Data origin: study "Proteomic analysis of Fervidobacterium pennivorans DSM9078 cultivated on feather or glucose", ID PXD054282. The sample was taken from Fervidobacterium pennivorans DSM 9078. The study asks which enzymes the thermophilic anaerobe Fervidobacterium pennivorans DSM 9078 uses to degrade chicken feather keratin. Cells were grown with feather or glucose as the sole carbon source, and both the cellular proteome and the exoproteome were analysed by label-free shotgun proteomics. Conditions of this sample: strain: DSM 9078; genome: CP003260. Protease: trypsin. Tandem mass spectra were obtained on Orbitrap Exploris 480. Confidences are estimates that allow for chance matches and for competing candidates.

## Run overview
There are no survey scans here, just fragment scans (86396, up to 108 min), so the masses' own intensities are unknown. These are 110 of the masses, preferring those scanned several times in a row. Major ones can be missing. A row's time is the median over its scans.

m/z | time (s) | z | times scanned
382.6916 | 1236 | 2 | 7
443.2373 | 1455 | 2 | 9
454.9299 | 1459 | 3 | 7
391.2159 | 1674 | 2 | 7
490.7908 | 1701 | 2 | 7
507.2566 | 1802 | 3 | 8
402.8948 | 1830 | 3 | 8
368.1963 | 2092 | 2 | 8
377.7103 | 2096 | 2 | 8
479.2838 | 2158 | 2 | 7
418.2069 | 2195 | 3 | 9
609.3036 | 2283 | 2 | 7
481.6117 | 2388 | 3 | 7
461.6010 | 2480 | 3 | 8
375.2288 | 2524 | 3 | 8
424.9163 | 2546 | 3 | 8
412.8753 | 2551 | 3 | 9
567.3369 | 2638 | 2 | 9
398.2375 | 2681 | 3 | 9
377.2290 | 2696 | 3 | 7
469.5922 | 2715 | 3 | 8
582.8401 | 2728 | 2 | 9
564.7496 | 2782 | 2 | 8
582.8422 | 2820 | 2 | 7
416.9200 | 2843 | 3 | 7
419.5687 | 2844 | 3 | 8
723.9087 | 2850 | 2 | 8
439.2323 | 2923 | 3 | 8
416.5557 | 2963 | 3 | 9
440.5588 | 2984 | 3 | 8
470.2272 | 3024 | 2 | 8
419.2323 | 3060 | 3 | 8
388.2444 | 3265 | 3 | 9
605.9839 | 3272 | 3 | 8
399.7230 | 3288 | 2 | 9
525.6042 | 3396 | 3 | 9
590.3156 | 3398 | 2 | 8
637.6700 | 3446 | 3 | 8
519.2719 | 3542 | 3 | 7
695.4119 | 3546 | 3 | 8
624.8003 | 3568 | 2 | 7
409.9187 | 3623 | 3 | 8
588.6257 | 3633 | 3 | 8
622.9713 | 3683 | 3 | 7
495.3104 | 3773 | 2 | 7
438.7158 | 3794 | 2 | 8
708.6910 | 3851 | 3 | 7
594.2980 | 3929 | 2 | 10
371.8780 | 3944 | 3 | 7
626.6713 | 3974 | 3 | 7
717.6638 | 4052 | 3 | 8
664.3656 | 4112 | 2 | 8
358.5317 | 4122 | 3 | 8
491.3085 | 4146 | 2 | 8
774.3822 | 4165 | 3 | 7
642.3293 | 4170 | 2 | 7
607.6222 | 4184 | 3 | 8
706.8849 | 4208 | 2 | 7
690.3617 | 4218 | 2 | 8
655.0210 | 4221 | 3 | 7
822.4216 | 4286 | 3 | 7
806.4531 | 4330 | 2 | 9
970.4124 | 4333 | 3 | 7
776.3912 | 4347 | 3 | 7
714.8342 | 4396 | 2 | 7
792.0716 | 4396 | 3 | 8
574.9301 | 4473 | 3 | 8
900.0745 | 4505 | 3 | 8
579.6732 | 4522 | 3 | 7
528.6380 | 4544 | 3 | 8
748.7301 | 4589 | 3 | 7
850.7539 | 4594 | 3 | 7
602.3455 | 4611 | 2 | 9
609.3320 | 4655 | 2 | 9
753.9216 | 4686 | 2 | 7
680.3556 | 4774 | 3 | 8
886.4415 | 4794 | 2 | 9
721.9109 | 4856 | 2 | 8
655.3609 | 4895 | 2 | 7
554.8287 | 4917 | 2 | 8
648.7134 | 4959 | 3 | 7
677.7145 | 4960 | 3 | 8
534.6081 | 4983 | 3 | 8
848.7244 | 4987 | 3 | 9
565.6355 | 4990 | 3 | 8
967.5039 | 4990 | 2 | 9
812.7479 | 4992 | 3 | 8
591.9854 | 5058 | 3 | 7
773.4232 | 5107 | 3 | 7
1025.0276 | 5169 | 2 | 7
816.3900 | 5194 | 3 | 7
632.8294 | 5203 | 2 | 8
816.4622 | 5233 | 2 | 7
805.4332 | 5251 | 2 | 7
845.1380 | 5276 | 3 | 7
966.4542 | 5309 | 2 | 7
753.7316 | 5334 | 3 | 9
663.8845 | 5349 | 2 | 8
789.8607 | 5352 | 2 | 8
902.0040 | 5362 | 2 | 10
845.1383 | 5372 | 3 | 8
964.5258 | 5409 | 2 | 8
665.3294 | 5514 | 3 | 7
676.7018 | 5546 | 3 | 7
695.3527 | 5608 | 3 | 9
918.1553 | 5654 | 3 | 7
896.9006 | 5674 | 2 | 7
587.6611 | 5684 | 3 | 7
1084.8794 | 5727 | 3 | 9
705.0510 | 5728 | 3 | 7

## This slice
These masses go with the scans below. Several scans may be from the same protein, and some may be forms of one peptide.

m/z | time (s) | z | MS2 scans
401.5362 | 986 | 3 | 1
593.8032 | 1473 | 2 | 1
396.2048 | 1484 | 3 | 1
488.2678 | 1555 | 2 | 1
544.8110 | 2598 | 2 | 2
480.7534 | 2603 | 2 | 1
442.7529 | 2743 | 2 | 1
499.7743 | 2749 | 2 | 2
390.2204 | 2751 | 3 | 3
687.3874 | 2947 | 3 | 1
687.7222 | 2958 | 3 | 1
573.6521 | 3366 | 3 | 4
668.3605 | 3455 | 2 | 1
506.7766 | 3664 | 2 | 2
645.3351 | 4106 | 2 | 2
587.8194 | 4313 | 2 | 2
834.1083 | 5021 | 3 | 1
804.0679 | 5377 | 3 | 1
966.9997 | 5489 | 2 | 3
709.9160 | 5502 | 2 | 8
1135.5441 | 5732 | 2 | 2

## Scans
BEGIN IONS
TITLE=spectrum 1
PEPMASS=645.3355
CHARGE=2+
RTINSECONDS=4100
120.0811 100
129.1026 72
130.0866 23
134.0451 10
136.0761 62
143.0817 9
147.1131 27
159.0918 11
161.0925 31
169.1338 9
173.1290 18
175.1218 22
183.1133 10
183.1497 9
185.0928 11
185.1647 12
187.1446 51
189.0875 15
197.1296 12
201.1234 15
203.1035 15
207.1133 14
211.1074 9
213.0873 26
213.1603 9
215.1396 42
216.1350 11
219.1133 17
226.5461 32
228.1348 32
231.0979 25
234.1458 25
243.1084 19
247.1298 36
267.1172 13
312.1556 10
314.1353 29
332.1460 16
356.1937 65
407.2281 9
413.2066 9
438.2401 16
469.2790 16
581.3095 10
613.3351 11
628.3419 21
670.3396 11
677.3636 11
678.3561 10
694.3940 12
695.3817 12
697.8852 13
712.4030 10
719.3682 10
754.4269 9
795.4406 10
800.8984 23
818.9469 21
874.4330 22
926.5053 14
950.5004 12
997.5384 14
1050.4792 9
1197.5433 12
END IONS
Explained peaks: 134.0451 = y1 +D, 247.1298 = y2 +L, 228.1348 = b2 +LN, 356.1937 = b3 +Q, 469.2790 = b4 +I, 613.3351 = b6 +GS, 712.4030 = b7 +V, 211.1074 = b2-NH3, 694.3940 = b7-H2O, 695.3817 = b7-NH3, 795.4406 = b8-H2O
Candidate: LNQIGSVTETLD - 99%
From: Enolase (eno, H9UEN1)

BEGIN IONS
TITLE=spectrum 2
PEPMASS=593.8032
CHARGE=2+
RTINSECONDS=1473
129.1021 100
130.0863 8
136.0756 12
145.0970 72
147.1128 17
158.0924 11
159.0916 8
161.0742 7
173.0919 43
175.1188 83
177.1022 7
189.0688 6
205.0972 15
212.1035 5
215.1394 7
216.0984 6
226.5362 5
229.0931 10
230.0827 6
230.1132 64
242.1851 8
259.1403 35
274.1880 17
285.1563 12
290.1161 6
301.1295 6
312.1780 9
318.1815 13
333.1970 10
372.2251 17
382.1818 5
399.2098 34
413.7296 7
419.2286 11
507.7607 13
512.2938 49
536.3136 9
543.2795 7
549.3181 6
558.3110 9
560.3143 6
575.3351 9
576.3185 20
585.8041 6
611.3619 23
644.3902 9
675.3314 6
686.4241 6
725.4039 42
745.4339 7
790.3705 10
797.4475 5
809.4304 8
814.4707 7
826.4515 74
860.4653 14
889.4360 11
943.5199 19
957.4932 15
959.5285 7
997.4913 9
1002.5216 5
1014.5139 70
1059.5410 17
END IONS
Explained peaks: 175.1188 = y1 +R, 312.1780 = y2 +H, 399.2098 = y3 +S, 512.2938 = y4 +I, 611.3619 = y5 +V, 725.4039 = y6 +N, 826.4515 = y7 +T, 413.7296 = y7 2+, 957.4932 = y8 +M, 1014.5139 = y9 +G, 507.7607 = y9 2+, 543.2795 = y10 2+ +A, 173.0919 = b2 +TA, 230.1132 = b3 +G, 158.0924 = y1-NH3, 382.1818 = y3-NH3, 809.4304 = y7-NH3, 997.4913 = y9-NH3, 212.1035 = b3-H2O, 145.0970 = a2, 161.0742 = int GM-CO, 189.0688 = int GM, 216.0984 = int TN, 290.1161 = int GMT
Candidate: TAGMTNVISHR - 99%
From: Enolase (eno, H9UEN1)
Probably co-isolated: KGLVDDNGTIR [z=2] - 560.3143 = y5, 790.3705 = y7, 889.4360 = y8, 1002.5216 = y9, 1059.5410 = y10

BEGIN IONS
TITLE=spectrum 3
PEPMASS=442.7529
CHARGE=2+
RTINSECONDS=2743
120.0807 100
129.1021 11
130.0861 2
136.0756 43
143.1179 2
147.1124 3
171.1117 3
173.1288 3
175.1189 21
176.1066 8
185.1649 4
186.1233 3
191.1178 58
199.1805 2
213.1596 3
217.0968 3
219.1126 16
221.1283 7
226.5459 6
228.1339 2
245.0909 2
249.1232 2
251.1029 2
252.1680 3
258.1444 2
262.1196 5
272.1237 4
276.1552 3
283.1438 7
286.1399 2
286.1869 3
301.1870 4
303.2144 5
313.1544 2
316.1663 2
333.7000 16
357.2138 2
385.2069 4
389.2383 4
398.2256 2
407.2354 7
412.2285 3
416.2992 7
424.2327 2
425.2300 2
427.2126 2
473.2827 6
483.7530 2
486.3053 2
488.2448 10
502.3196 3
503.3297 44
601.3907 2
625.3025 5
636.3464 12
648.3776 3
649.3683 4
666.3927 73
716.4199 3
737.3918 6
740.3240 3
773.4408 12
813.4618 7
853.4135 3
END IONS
Explained peaks: 175.1189 = y1 +R, 303.2144 = y2 +K, 416.2992 = y3 +I, 503.3297 = y4 +S, 252.1680 = y4 2+, 666.3927 = y5 +Y, 333.7000 = y5 2+, 813.4618 = y6 +F, 407.2354 = y6 2+, 219.1126 = b2 +AF, 286.1869 = y2-NH3, 486.3053 = y4-NH3, 648.3776 = y5-H2O, 649.3683 = y5-NH3, 398.2256 = y6-H2O 2+, 191.1178 = a2, 251.1029 = int YS, 120.0807 = immonium F, 136.0756 = immonium Y
Candidate: AFYSIKR - 99%
From: Enolase (eno, H9UEN1)

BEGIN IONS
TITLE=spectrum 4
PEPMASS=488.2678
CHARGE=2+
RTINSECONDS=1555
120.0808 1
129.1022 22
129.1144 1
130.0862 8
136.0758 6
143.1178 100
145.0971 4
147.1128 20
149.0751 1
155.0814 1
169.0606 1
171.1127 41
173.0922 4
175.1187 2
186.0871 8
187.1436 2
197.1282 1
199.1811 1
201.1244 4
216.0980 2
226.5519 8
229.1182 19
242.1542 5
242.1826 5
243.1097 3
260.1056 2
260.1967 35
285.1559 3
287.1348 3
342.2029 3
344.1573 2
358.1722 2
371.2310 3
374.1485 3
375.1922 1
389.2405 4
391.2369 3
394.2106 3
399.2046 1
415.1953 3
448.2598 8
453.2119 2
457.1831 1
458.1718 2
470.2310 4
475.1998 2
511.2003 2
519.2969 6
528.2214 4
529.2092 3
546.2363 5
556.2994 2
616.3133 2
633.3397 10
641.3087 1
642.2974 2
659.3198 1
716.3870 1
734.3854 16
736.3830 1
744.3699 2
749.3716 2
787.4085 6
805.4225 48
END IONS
Explained peaks: 147.1128 = y1 +K, 260.1967 = y2 +I, 391.2369 = y3 +M, 448.2598 = y4 +G, 519.2969 = y5 +A, 633.3397 = y6 +N, 734.3854 = y7 +T, 805.4225 = y8 +A, 171.1127 = b2 +AV, 129.1022 = y1-H2O, 130.0862 = y1-NH3, 616.3133 = y6-NH3, 787.4085 = y8-H2O, 394.2106 = y8-H2O 2+, 143.1178 = a2, 145.0971 = int AT-CO, 155.0814 = int AT-H2O, 173.0922 = int AT, 186.0871 = int NA, 216.0980 = int TN, 243.1097 = int NAG, 260.1056 = int AGM, 287.1348 = int ATN, 344.1573 = int TNAG, 358.1722 = int ATNA, 374.1485 = int NAGM
Candidate: AVATNAGMIK - 99%
From: Enolase (eno, H9UEN1)

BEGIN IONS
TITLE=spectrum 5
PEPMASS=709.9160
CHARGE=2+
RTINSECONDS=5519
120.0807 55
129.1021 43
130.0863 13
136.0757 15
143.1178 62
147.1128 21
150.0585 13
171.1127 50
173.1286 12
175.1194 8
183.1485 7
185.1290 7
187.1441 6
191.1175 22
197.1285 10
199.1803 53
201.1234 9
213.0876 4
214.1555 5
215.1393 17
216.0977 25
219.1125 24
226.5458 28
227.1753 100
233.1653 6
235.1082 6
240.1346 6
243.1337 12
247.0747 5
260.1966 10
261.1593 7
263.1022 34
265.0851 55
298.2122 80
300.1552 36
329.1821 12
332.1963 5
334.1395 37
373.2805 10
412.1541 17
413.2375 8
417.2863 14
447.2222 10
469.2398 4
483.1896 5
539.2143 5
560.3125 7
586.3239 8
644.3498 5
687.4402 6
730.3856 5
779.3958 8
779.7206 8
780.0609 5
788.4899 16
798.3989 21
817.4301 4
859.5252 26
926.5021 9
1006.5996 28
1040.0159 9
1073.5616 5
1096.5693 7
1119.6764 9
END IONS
Explained peaks: 147.1128 = y1 +K, 260.1966 = y2 +I, 373.2805 = y3 +L, 687.4402 = y6 +NSI, 788.4899 = y7 +T, 859.5252 = y8 +A, 1006.5996 = y9 +F, 1119.6764 = y10 +L, 171.1127 = b2 +GI, 300.1552 = b3 +E, 413.2375 = b4 +L, 560.3125 = b5 +F, 129.1021 = y1-H2O, 130.0863 = y1-NH3, 143.1178 = a2, 332.1963 = int LFA, 120.0807 = immonium F
Candidate: GIELFATNSILIK - 99%
From: Enolase (eno, H9UEN1)

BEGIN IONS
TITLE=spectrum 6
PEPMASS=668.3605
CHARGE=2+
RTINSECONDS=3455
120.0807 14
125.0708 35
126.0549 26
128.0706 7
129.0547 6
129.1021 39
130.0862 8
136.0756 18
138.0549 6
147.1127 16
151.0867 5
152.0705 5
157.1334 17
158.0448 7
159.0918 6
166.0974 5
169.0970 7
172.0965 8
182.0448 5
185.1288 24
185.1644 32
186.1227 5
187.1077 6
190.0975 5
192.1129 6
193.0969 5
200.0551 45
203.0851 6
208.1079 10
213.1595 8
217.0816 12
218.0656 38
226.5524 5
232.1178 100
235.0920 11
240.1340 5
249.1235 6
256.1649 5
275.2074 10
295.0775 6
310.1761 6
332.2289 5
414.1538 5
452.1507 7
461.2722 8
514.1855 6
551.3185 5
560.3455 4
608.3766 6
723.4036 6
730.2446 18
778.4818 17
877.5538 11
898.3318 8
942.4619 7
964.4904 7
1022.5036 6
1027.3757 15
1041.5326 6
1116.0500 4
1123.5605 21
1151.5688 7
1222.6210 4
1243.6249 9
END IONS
Explained peaks: 147.1127 = y1 +K, 461.2722 = y4 +TNV, 560.3455 = y5 +V, 723.4036 = y6 +Y, 1123.5605 = y10, 1222.6210 = y11 +V, 213.1595 = b2 +IV, 129.1021 = y1-H2O, 130.0862 = y1-NH3, 185.1644 = a2, 136.0756 = immonium Y
Candidate: IVGDDLYVTNVK - 90%
From: Enolase (eno, H9UEN1)

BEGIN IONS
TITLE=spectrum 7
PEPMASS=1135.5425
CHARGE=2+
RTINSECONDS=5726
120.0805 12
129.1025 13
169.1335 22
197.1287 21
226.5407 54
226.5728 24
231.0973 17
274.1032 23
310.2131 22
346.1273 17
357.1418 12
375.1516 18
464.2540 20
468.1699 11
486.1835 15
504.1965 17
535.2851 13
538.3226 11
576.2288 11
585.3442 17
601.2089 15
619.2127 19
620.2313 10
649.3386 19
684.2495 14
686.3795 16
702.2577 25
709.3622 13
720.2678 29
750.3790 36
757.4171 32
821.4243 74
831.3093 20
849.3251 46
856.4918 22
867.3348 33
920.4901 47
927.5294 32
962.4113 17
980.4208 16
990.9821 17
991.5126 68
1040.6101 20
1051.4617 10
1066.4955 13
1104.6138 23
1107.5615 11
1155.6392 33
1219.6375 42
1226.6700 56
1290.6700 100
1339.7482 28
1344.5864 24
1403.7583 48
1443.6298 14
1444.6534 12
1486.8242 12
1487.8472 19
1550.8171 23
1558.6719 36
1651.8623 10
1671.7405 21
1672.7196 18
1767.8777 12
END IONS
Explained peaks: 464.2540 = y4, 535.2851 = y5 +A, 649.3386 = y6 +N, 750.3790 = y7 +T, 821.4243 = y8 +A, 920.4901 = y9 +V, 991.5126 = y10 +A, 1104.6138 = y11 +L, 1219.6375 = y12 +D, 1290.6700 = y13 +A, 1403.7583 = y14 +I, 1550.8171 = y15 +F, 1651.8623 = y16 +T, 274.1032 = b3 +SGE, 375.1516 = b4 +T, 504.1965 = b5 +E, 619.2127 = b6 +D, 720.2678 = b7 +T, 867.3348 = b8 +F, 980.4208 = b9 +I, 1051.4617 = b10 +A, 129.1025 = y1-H2O, 686.3795 = y7-CH4SO, 757.4171 = y8-CH4SO, 856.4918 = y9-CH4SO, 927.5294 = y10-CH4SO, 1040.6101 = y11-CH4SO, 1155.6392 = y12-CH4SO, 1226.6700 = y13-CH4SO, 1486.8242 = y15-CH4SO, 357.1418 = b4-H2O, 486.1835 = b5-H2O, 601.2089 = b6-H2O, 702.2577 = b7-H2O, 849.3251 = b8-H2O, 962.4113 = b9-H2O, 231.0973 = int ET, 346.1273 = int TED, 120.0805 = immonium F
Candidate: SGETEDTFIADLAVATNAGM(+15.99)IK - 99%
From: Enolase (eno, H9UEN1)

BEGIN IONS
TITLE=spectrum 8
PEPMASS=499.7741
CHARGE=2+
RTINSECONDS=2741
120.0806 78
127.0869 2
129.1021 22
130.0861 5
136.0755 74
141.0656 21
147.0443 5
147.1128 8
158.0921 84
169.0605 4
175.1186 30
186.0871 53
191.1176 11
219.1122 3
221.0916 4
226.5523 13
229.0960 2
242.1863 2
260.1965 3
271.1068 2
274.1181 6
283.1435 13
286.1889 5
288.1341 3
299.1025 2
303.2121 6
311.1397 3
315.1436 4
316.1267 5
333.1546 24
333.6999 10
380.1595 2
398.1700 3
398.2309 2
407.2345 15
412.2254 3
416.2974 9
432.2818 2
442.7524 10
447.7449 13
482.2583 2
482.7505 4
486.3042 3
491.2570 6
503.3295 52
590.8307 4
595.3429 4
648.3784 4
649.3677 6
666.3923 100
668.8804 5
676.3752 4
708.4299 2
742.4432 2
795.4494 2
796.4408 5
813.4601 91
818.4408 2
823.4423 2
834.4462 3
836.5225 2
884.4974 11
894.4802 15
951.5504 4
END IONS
Relative to scan 3, the neutral mass is about 114.04 Da heavier. Shared peaks include scan 3's y1, y2, y3, y4, y5, y5 2+, y6 and y6 2+. Moved by the same mass: scan 3's b2 to 333.1546 (b3 here).
Explained peaks: 175.1186 = y1 +R, 303.2121 = y2 +K, 416.2974 = y3 +I, 503.3295 = y4 +S, 666.3923 = y5 +Y, 333.6999 = y5 2+, 813.4601 = y6 +F, 407.2345 = y6 2+, 884.4974 = y7 +A, 442.7524 = y7 2+, 186.0871 = b2 +NA, 333.1546 = b3 +F, 286.1889 = y2-NH3, 486.3042 = y4-NH3, 648.3784 = y5-H2O, 649.3677 = y5-NH3, 795.4494 = y6-H2O, 796.4408 = y6-NH3, 398.2309 = y6-H2O 2+, 169.0605 = b2-NH3, 315.1436 = b3-H2O, 316.1267 = b3-NH3, 158.0921 = a2, 491.2570 = parent-NH3 2+, 191.1176 = int AF-CO, 219.1122 = int AF, 242.1863 = int IK, 283.1435 = int FY-CO, 311.1397 = int FY, 380.1595 = int FYS-H2O, 398.1700 = int FYS, 120.0806 = immonium F, 136.0755 = immonium Y
Candidate: NAFYSIKR - 99%
From: Enolase (eno, H9UEN1)

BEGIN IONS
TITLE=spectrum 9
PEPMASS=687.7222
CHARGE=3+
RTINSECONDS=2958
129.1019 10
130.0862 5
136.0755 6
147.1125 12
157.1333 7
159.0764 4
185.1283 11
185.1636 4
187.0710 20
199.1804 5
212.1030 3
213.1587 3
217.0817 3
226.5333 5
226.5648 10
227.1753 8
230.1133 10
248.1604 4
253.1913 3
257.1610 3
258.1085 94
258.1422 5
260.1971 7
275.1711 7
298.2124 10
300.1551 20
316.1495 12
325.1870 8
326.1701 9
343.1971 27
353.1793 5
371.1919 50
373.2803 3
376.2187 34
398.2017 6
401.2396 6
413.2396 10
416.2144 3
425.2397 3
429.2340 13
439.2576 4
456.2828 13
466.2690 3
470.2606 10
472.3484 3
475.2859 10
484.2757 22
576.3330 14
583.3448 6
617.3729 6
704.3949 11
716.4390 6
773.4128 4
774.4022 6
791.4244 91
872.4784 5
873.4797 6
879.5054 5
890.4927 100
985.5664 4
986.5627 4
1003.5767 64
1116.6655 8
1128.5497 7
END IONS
Explained peaks: 617.3729 = y5, 716.4390 = y6 +V, 879.5054 = y7 +Y, 325.1870 = b4-NH3, 129.1019 = a2, 136.0755 = immonium Y
Candidate: VGGKVQIVGDDLYVTNVKR at M+1 - 60%
From: Enolase (eno, H9UEN1), if the peptide is right

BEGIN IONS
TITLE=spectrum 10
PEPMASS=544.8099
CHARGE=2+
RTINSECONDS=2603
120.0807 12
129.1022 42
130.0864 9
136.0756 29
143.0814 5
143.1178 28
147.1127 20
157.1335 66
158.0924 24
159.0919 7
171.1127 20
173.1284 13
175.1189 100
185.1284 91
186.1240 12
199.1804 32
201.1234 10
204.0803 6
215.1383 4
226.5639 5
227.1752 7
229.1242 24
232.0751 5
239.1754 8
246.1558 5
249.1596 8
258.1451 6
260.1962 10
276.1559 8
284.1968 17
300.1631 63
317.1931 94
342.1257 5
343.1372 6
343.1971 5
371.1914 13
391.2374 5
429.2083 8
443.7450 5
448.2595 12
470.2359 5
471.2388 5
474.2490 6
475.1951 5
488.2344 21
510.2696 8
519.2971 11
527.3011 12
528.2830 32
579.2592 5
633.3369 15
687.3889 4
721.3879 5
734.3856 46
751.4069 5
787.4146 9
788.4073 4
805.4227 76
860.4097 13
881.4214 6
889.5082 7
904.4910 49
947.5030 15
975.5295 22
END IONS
Compared with scan 4, this peptide measures about 113.08 Da heavier. The peaks in common include scan 4's y1, y2, y3, y4, y5, y6, y7 and y8. Moved by the same mass: scan 4's b2 to 284.1968 (b3 here).
Explained peaks: 147.1127 = y1 +K, 260.1962 = y2 +I, 391.2374 = y3 +M, 448.2595 = y4 +G, 519.2971 = y5 +A, 633.3369 = y6 +N, 734.3856 = y7 +T, 805.4227 = y8 +A, 904.4910 = y9 +V, 975.5295 = y10 +A, 185.1284 = b2 +LA, 284.1968 = b3 +V, 129.1022 = y1-H2O, 130.0864 = y1-NH3, 787.4146 = y8-H2O, 443.7450 = y9-H2O 2+, 157.1335 = a2, 343.1971 = int AVAT
Candidate: LAVATNAGMIK - 99%
From: Enolase (eno, H9UEN1)

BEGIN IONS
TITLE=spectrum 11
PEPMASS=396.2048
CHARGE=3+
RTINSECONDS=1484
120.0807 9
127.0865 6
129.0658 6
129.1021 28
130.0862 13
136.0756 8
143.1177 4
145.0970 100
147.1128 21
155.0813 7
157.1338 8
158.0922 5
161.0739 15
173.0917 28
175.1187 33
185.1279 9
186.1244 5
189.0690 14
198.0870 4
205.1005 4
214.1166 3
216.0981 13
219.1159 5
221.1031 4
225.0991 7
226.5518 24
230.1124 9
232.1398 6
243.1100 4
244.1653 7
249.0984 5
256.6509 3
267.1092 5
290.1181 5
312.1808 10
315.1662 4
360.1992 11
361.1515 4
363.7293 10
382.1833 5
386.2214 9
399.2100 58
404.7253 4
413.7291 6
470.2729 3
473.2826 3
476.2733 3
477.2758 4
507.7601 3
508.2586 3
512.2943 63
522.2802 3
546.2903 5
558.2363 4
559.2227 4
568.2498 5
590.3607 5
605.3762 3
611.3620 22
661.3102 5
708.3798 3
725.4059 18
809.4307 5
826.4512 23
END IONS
The same neutral mass as scan 2, in a different charge state and at about the same time. The peaks in common include scan 2's y2, y3, y4, y5, y6, y7, y7 2+ and y9 2+.
Explained peaks: 175.1187 = y1 +R, 312.1808 = y2 +H, 399.2100 = y3 +S, 512.2943 = y4 +I, 256.6509 = y4 2+, 611.3620 = y5 +V, 725.4059 = y6 +N, 826.4512 = y7 +T, 413.7291 = y7 2+, 507.7601 = y9 2+ +GM, 173.0917 = b2 +TA, 230.1124 = b3 +G, 361.1515 = b4 +M, 158.0922 = y1-NH3, 382.1833 = y3-NH3, 708.3798 = y6-NH3, 809.4307 = y7-NH3, 404.7253 = y7-H2O 2+, 155.0813 = b2-H2O, 558.2363 = b6-H2O, 559.2227 = b6-NH3, 145.0970 = a2, 129.0658 = int AG, 161.0739 = int GM-CO, 186.1244 = int NV-CO, 189.0690 = int GM, 198.0870 = int TN-H2O, 214.1166 = int NV, 216.0981 = int TN, 225.0991 = int SH, 290.1181 = int GMT, 315.1662 = int TNV, 508.2586 = y9 2+ iso1
Candidate: TAGMTNVISHR - 99%
From: Enolase (eno, H9UEN1)

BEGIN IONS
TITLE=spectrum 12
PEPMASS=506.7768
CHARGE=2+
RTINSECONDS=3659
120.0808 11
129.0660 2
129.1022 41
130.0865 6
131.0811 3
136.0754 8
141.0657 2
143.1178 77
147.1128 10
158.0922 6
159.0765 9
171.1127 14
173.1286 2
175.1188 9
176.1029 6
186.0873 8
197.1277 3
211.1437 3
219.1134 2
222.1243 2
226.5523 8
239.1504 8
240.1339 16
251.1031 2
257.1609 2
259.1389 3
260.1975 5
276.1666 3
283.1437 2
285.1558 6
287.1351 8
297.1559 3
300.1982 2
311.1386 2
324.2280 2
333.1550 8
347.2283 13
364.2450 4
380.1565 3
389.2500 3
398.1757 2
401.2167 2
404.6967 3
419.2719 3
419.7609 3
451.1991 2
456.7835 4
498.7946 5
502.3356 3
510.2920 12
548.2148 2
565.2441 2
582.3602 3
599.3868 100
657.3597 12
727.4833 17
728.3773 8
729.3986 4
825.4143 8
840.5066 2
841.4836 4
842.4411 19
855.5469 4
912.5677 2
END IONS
Explained peaks: 147.1128 = y1 +K, 260.1975 = y2 +I, 347.2283 = y3 +S, 510.2920 = y4 +Y, 657.3597 = y5 +F, 842.4411 = y7 +NA, 171.1127 = b2 +GL, 285.1558 = b3 +N, 129.1022 = y1-H2O, 130.0865 = y1-NH3, 825.4143 = y7-NH3, 143.1178 = a2, 257.1609 = a3, 333.1550 = int NAF, 120.0808 = immonium F, 136.0754 = immonium Y
Candidate: GLNAFYSIK - 99%
From: Enolase (eno, H9UEN1)

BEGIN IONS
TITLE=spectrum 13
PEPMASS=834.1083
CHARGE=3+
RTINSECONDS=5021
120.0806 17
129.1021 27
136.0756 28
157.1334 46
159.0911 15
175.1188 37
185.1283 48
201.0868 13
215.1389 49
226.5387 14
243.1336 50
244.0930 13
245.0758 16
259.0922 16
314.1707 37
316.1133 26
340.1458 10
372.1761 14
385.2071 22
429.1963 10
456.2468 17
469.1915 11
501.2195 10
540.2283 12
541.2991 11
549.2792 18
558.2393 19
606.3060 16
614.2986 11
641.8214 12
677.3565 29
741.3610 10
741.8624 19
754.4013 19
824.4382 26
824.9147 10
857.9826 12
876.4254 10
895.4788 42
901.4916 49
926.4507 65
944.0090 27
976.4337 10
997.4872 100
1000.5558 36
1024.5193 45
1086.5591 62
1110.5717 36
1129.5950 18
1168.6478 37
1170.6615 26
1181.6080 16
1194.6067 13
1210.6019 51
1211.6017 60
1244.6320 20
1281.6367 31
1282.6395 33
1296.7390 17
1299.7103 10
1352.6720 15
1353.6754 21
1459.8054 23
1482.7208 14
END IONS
Explained peaks: 175.1188 = y1 +R, 1168.6478 = y10, 1296.7390 = y11 +K, 1459.8054 = y12 +Y, 857.9826 = y15 2+ +AAI, 944.0090 = y17 2+ +GD, 1000.5558 = y18 2+ +L, 1129.5950 = y20 2+ +EE, 243.1336 = b2 +IE, 372.1761 = b3 +E, 501.2195 = b4 +E, 614.2986 = b5 +L, 215.1389 = a2, 244.0930 = int GDA, 429.1963 = int EELG, 120.0806 = immonium F, 136.0756 = immonium Y
Candidate: IEEELGDAAIYKGLNAFYSIKR - 90%
From: Enolase (eno, H9UEN1)

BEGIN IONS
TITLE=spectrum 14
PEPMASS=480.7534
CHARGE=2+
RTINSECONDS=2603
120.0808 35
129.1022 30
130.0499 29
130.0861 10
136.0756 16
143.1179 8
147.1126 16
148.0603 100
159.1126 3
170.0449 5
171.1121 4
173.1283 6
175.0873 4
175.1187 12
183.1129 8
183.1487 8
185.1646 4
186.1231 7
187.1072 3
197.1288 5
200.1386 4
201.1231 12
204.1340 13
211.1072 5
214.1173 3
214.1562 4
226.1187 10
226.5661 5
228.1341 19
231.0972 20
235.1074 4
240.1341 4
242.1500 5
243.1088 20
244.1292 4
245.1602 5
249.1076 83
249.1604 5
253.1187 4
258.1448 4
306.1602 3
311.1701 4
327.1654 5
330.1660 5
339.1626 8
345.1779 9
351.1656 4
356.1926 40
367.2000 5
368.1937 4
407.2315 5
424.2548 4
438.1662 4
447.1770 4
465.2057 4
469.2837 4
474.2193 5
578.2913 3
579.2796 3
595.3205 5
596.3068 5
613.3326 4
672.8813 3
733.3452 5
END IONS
Compared with scan 1, the neutral mass is about 329.16 Da lighter. Recurring here: that scan's b2, b3 and b6.
Explained peaks: 148.0603 = y1 +E, 249.1076 = y2 +T, 228.1341 = b2 +LN, 356.1926 = b3 +Q, 613.3326 = b6 +IGS, 130.0499 = y1-H2O, 231.0972 = y2-H2O, 330.1660 = y3-H2O, 474.2193 = y5-H2O, 211.1072 = b2-NH3, 339.1626 = b3-NH3, 595.3205 = b6-H2O, 596.3068 = b6-NH3, 200.1386 = a2, 143.1179 = int IG-CO, 159.1126 = int SV-CO, 171.1121 = int IG, 173.1283 = int VT-CO, 183.1129 = int VT-H2O, 187.1072 = int SV, 201.1231 = int VT, 214.1562 = int QI-CO, 226.1187 = int GSV-H2O, 240.1341 = int IGS-H2O, 242.1500 = int QI, 243.1088 = int NQ, 244.1292 = int GSV, 258.1448 = int IGS, 345.1779 = int GSVT
Candidate: LNQIGSVTE - 99%
From: Enolase (eno, H9UEN1)

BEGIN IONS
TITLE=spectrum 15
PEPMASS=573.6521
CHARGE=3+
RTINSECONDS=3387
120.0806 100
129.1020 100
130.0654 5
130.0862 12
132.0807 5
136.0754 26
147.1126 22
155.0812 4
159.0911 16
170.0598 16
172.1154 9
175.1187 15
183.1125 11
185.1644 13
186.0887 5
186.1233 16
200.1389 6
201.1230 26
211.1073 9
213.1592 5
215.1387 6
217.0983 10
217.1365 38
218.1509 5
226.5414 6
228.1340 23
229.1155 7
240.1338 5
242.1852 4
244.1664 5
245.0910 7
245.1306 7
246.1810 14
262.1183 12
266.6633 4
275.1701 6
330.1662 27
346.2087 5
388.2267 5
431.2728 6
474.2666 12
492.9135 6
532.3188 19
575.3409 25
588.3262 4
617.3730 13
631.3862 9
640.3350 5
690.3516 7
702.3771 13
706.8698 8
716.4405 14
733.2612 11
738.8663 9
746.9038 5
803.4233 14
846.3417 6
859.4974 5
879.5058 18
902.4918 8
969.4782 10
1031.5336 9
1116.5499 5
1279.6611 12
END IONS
Explained peaks: 175.1187 = y1 +R, 617.3730 = y5, 716.4405 = y6 +V, 879.5058 = y7 +Y, 1279.6611 = y11, 640.3350 = y11 2+, 228.1340 = b2 +VQ, 211.1073 = b2-NH3, 200.1389 = a2, 136.0754 = immonium Y
Candidate: VQIVGDDLYVTNVKR - 90%
From: Enolase (eno, H9UEN1)
Probably co-isolated: MIPGM(+15.99)GGAMDLVTGAKR [z=3] - 245.1306 = b2, 431.2728 = y4, 532.3188 = y5, 631.3862 = y6, 859.4974 = y8

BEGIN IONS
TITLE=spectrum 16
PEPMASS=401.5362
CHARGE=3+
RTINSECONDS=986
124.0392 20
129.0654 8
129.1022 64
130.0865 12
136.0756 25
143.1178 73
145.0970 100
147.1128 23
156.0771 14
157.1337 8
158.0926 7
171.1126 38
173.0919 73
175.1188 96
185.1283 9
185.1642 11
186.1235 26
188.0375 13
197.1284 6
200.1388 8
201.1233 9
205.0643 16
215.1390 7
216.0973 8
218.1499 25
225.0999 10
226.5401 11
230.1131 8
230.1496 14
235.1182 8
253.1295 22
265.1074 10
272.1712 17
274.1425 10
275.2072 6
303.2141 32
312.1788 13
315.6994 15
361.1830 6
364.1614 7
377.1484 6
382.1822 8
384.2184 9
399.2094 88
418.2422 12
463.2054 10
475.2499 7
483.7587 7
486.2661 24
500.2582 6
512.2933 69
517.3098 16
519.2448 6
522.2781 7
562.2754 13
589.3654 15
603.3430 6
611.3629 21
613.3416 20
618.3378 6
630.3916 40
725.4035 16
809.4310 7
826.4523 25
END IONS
Compared with scan 11, the neutral mass is about 15.99 Da heavier. Recurring here: that scan's b3, y1, y2, y3, y4, y5, y6 and y7. Shifted by that mass: scan 11's b4 to 377.1484.
Explained peaks: 175.1188 = y1 +R, 312.1788 = y2 +H, 399.2094 = y3 +S, 512.2933 = y4 +I, 611.3629 = y5 +V, 725.4035 = y6 +N, 826.4523 = y7 +T, 173.0919 = b2 +TA, 230.1131 = b3 +G, 377.1484 = b4 +M(+15.99), 158.0926 = y1-NH3, 382.1822 = y3-NH3, 809.4310 = y7-NH3, 145.0970 = a2, 129.0654 = int AG, 201.1233 = int IS, 205.0643 = int GM(+15.99), 216.0973 = int TN, 225.0999 = int SH
Candidate: TAGM(+15.99)TNVISHR - 99%
From: Enolase (eno, H9UEN1)

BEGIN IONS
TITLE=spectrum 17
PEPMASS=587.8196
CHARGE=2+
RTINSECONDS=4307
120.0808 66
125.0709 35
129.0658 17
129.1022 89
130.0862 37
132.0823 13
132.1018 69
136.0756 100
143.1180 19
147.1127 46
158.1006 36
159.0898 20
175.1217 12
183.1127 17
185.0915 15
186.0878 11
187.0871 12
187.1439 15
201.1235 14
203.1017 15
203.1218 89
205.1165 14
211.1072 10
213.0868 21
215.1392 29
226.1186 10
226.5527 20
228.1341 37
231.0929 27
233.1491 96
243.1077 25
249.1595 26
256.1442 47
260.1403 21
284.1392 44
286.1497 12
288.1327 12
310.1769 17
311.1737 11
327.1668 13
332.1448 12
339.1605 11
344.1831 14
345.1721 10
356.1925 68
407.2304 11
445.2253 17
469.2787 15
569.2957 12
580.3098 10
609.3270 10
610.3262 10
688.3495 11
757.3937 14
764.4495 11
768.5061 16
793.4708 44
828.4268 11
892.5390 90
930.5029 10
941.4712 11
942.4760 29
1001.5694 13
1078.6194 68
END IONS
Compared with scan 1, the neutral mass is about 115.03 Da lighter. Recurring here: scan 1's b2, b3 and b4. Shifted by that mass: scan 1's y2 to 132.1018 (y1 here).
Explained peaks: 132.1018 = y1 +L, 233.1491 = y2 +T, 228.1341 = b2 +LN, 356.1925 = b3 +Q, 469.2787 = b4 +I, 215.1392 = y2-H2O, 344.1831 = y3-H2O, 445.2253 = y4-H2O, 688.3495 = y7-H2O, 211.1072 = b2-NH3, 332.1448 = int TET
Candidate: LNQIGSVTETL - 99%
From: Enolase (eno, H9UEN1)

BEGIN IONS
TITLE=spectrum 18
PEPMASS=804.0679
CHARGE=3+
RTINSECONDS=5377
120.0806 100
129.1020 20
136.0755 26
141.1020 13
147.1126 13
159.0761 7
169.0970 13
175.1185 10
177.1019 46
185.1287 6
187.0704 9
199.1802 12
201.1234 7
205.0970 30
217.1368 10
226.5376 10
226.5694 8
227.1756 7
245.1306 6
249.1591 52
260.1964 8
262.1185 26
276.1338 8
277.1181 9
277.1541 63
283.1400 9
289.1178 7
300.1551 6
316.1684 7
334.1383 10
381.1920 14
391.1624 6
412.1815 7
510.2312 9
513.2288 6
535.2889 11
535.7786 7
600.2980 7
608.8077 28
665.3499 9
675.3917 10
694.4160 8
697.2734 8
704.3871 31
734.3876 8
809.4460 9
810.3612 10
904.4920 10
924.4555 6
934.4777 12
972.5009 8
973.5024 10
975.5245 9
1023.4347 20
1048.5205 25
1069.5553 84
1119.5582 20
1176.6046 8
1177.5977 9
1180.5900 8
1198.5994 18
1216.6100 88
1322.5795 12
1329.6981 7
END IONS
Against scan 10, the neutral mass is about 1321.58 Da heavier. Shared peaks include that scan's y1, y2, y7, y9 and y10.
Explained peaks: 147.1126 = y1 +K, 260.1964 = y2 +I, 734.3876 = y7, 904.4920 = y9 +VA, 975.5245 = y10 +A, 1023.4347 = b9, 1322.5795 = b12 +IAD, 129.1020 = y1-H2O, 120.0806 = immonium F
Candidate: RSGETEDTFIADLAVATNAGMIK - 90%
From: Enolase (eno, H9UEN1)

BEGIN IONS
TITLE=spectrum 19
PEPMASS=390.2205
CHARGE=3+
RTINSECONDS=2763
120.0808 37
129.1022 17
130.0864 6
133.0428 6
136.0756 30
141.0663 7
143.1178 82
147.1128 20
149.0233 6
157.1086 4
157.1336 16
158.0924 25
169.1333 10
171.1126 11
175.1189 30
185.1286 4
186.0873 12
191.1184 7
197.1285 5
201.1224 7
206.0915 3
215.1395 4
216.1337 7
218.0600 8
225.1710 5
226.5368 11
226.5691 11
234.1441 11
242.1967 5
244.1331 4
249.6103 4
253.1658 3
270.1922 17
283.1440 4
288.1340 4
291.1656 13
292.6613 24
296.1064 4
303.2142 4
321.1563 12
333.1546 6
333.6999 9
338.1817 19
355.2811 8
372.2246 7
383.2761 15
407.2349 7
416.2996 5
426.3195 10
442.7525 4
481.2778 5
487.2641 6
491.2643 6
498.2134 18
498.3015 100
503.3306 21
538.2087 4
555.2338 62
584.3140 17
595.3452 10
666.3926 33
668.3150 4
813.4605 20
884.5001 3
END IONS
Relative to scan 12, this peptide measures about 156.10 Da heavier. Recurring here: that scan's b2. Shifted by that mass: scan 12's y1 to 303.2142 (y2 here), y2 to 416.2996 (y3 here), y3 to 503.3306 (y4 here), y4 to 666.3926 (y5 here), y5 to 813.4605 (y6 here).
Explained peaks: 175.1189 = y1 +R, 303.2142 = y2 +K, 416.2996 = y3 +I, 503.3306 = y4 +S, 666.3926 = y5 +Y, 333.6999 = y5 2+, 813.4605 = y6 +F, 407.2349 = y6 2+, 884.5001 = y7 +A, 442.7525 = y7 2+, 171.1126 = b2 +GL, 157.1086 = y1-H2O, 158.0924 = y1-NH3, 491.2643 = y8-NH3 2+, 338.1817 = b4-H2O, 143.1178 = a2, 333.1546 = int NAF, 120.0808 = immonium F, 136.0756 = immonium Y
Candidate: GLNAFYSIKR - 99%
From: Enolase (eno, H9UEN1)
Probably co-isolated: RLIDIGC(+57.02)YR [z=3] - 270.1922 = b2, 383.2761 = b3, 498.2134 = y3, 498.3015 = b4, 555.2338 = y4, 668.3150 = y5

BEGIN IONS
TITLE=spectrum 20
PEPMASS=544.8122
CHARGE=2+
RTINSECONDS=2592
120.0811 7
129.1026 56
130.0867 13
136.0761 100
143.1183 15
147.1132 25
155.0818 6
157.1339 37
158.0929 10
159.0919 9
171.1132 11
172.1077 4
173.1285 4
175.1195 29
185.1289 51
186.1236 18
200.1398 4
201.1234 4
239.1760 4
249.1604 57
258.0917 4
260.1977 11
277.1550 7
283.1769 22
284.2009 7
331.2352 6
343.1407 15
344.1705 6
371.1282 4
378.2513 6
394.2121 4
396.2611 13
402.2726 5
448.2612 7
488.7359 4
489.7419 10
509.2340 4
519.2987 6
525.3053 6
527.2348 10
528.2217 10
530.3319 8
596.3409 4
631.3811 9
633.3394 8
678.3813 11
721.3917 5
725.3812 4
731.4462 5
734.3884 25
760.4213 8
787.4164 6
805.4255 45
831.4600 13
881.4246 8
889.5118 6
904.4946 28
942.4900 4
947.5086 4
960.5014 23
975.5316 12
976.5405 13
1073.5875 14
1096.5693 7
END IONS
The same precursor as scan 10 and at about the same time. Recurring here: that scan's y2, y4, y5, y6, y7, y8, y9 and y10.
Explained peaks: 147.1132 = y1 +K, 260.1977 = y2 +I, 448.2612 = y4 +GM, 519.2987 = y5 +A, 633.3394 = y6 +N, 734.3884 = y7 +T, 805.4255 = y8 +A, 904.4946 = y9 +V, 975.5316 = y10 +A, 185.1289 = b2 +LA, 284.2009 = b3 +V, 129.1026 = y1-H2O, 130.0867 = y1-NH3, 787.4164 = y8-H2O, 394.2121 = y8-H2O 2+, 157.1339 = a2, 976.5405 = y10 iso1
Candidate: LAVATNAGMIK - 99%
From: Enolase (eno, H9UEN1)

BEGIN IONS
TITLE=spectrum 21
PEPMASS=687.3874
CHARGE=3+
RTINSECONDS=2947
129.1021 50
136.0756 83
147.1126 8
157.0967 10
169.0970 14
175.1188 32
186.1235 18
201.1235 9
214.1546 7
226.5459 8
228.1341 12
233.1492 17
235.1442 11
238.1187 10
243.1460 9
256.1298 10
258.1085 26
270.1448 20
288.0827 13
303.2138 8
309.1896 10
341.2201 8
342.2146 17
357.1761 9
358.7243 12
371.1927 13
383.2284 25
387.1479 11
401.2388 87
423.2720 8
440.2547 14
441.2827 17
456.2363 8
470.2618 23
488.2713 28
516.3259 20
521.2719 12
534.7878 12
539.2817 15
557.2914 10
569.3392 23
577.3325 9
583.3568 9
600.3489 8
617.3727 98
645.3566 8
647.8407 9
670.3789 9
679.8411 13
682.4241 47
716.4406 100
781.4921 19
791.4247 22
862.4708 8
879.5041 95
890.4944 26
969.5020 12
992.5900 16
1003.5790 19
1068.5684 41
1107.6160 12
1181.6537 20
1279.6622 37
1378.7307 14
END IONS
Against scan 15, the neutral mass is about 341.21 Da heavier. The peaks in common include scan 15's y1, y5, y6, y7 and y11. Moved by the same mass: that scan's b2 to 569.3392 (b6 here).
Explained peaks: 175.1188 = y1 +R, 303.2138 = y2 +K, 516.3259 = y4 +NV, 617.3727 = y5 +T, 309.1896 = y5 2+, 716.4406 = y6 +V, 358.7243 = y6 2+, 879.5041 = y7 +Y, 440.2547 = y7 2+, 992.5900 = y8 +L, 1107.6160 = y9 +D, 1279.6622 = y11 +GD, 1378.7307 = y12 +V, 157.0967 = b2 +VG, 342.2146 = b4 +GK, 441.2827 = b5 +V, 569.3392 = b6 +Q, 682.4241 = b7 +I, 781.4921 = b8 +V, 1068.5684 = b11 +GDD, 534.7878 = b11 2+, 1181.6537 = b12 +L, 600.3489 = y5-NH3, 862.4708 = y7-NH3, 423.2720 = b5-H2O, 129.1021 = a2, 186.1235 = a3, 201.1235 = int VT, 228.1341 = int VQ, 243.1460 = int GGK, 288.0827 = int GDD, 341.2201 = int VQI, 387.1479 = int VGDD, 136.0756 = immonium Y
Candidate: VGGKVQIVGDDLYVTNVKR - 99%
From: Enolase (eno, H9UEN1)

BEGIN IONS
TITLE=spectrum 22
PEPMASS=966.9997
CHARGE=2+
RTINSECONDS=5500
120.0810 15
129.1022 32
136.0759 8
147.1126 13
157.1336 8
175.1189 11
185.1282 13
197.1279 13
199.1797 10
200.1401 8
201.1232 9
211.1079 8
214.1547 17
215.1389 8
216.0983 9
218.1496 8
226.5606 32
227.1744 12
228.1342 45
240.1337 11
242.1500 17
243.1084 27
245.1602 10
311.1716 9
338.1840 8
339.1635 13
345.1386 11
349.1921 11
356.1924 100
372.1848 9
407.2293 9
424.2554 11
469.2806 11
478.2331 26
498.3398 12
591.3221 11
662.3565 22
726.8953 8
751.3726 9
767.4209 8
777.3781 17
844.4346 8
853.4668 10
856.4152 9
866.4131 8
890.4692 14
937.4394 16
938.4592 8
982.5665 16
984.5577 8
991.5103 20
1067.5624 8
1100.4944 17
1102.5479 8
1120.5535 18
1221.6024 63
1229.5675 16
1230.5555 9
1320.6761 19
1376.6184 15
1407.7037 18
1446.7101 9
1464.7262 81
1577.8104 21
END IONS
Relative to scan 1, this peptide measures about 643.33 Da heavier. The peaks in common include scan 1's b2, b3 and b4. Moved by the same mass: scan 1's y1 to 777.3781 (y7 here), y2 to 890.4692 (y8 here).
Explained peaks: 147.1126 = y1 +K, 218.1496 = y2 +A, 349.1921 = y3 +M, 478.2331 = y4 +E, 591.3221 = y5 +I, 662.3565 = y6 +A, 777.3781 = y7 +D, 890.4692 = y8 +L, 991.5103 = y9 +T, 1120.5535 = y10 +E, 1221.6024 = y11 +T, 1320.6761 = y12 +V, 1407.7037 = y13 +S, 1464.7262 = y14 +G, 1577.8104 = y15 +I, 228.1342 = b2 +LN, 356.1924 = b3 +Q, 469.2806 = b4 +I, 129.1022 = y1-H2O, 201.1232 = y2-NH3, 1102.5479 = y10-H2O, 1446.7101 = y14-H2O, 844.4346 = y16-H2O 2+, 211.1079 = b2-NH3, 338.1840 = b3-H2O, 339.1635 = b3-NH3, 200.1401 = a2, 157.1336 = int AI-CO, 185.1282 = int AI, 197.1279 = int TL-H2O, 214.1547 = int QI-CO, 215.1389 = int TL, 242.1500 = int QI, 243.1084 = int NQ
Candidate: LNQIGSVTETLDAIEMAK - 99%
From: Enolase (eno, H9UEN1)

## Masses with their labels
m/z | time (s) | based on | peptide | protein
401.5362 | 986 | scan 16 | TAGM(+15.99)TNVISHR | eno
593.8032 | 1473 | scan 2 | TAGMTNVISHR | eno
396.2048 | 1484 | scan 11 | TAGMTNVISHR | eno
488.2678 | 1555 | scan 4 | AVATNAGMIK | eno
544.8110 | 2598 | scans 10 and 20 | LAVATNAGMIK | eno
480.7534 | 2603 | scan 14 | LNQIGSVTE | eno
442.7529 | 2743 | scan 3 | AFYSIKR | eno
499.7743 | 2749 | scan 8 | NAFYSIKR | eno
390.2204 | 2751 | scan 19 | GLNAFYSIKR | eno
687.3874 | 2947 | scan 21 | VGGKVQIVGDDLYVTNVKR | eno
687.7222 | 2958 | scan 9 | VGGKVQIVGDDLYVTNVKR at M+1 (uncertain) | eno, if the peptide is right
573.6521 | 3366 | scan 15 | VQIVGDDLYVTNVKR | eno
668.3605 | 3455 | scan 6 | IVGDDLYVTNVK | eno
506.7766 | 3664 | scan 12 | GLNAFYSIK | eno
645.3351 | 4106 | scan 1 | LNQIGSVTETLD | eno
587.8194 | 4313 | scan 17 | LNQIGSVTETL | eno
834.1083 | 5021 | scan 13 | IEEELGDAAIYKGLNAFYSIKR | eno
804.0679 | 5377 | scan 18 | RSGETEDTFIADLAVATNAGMIK | eno
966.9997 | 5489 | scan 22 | LNQIGSVTETLDAIEMAK | eno
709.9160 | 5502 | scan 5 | GIELFATNSILIK | eno
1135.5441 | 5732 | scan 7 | SGETEDTFIADLAVATNAGM(+15.99)IK | eno

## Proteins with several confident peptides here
- Scans 1, 2, 3, 4, 5, 6, 7, 8, 10, 11, 12, 13, 14, 15, 16, 17, 18, 19, 20, 21 and 22: 18 peptides of Enolase (eno, H9UEN1). These scans cover residues 306-324, 328-391 and 410-431 of its 431 residues. Scan 9 may belong here too.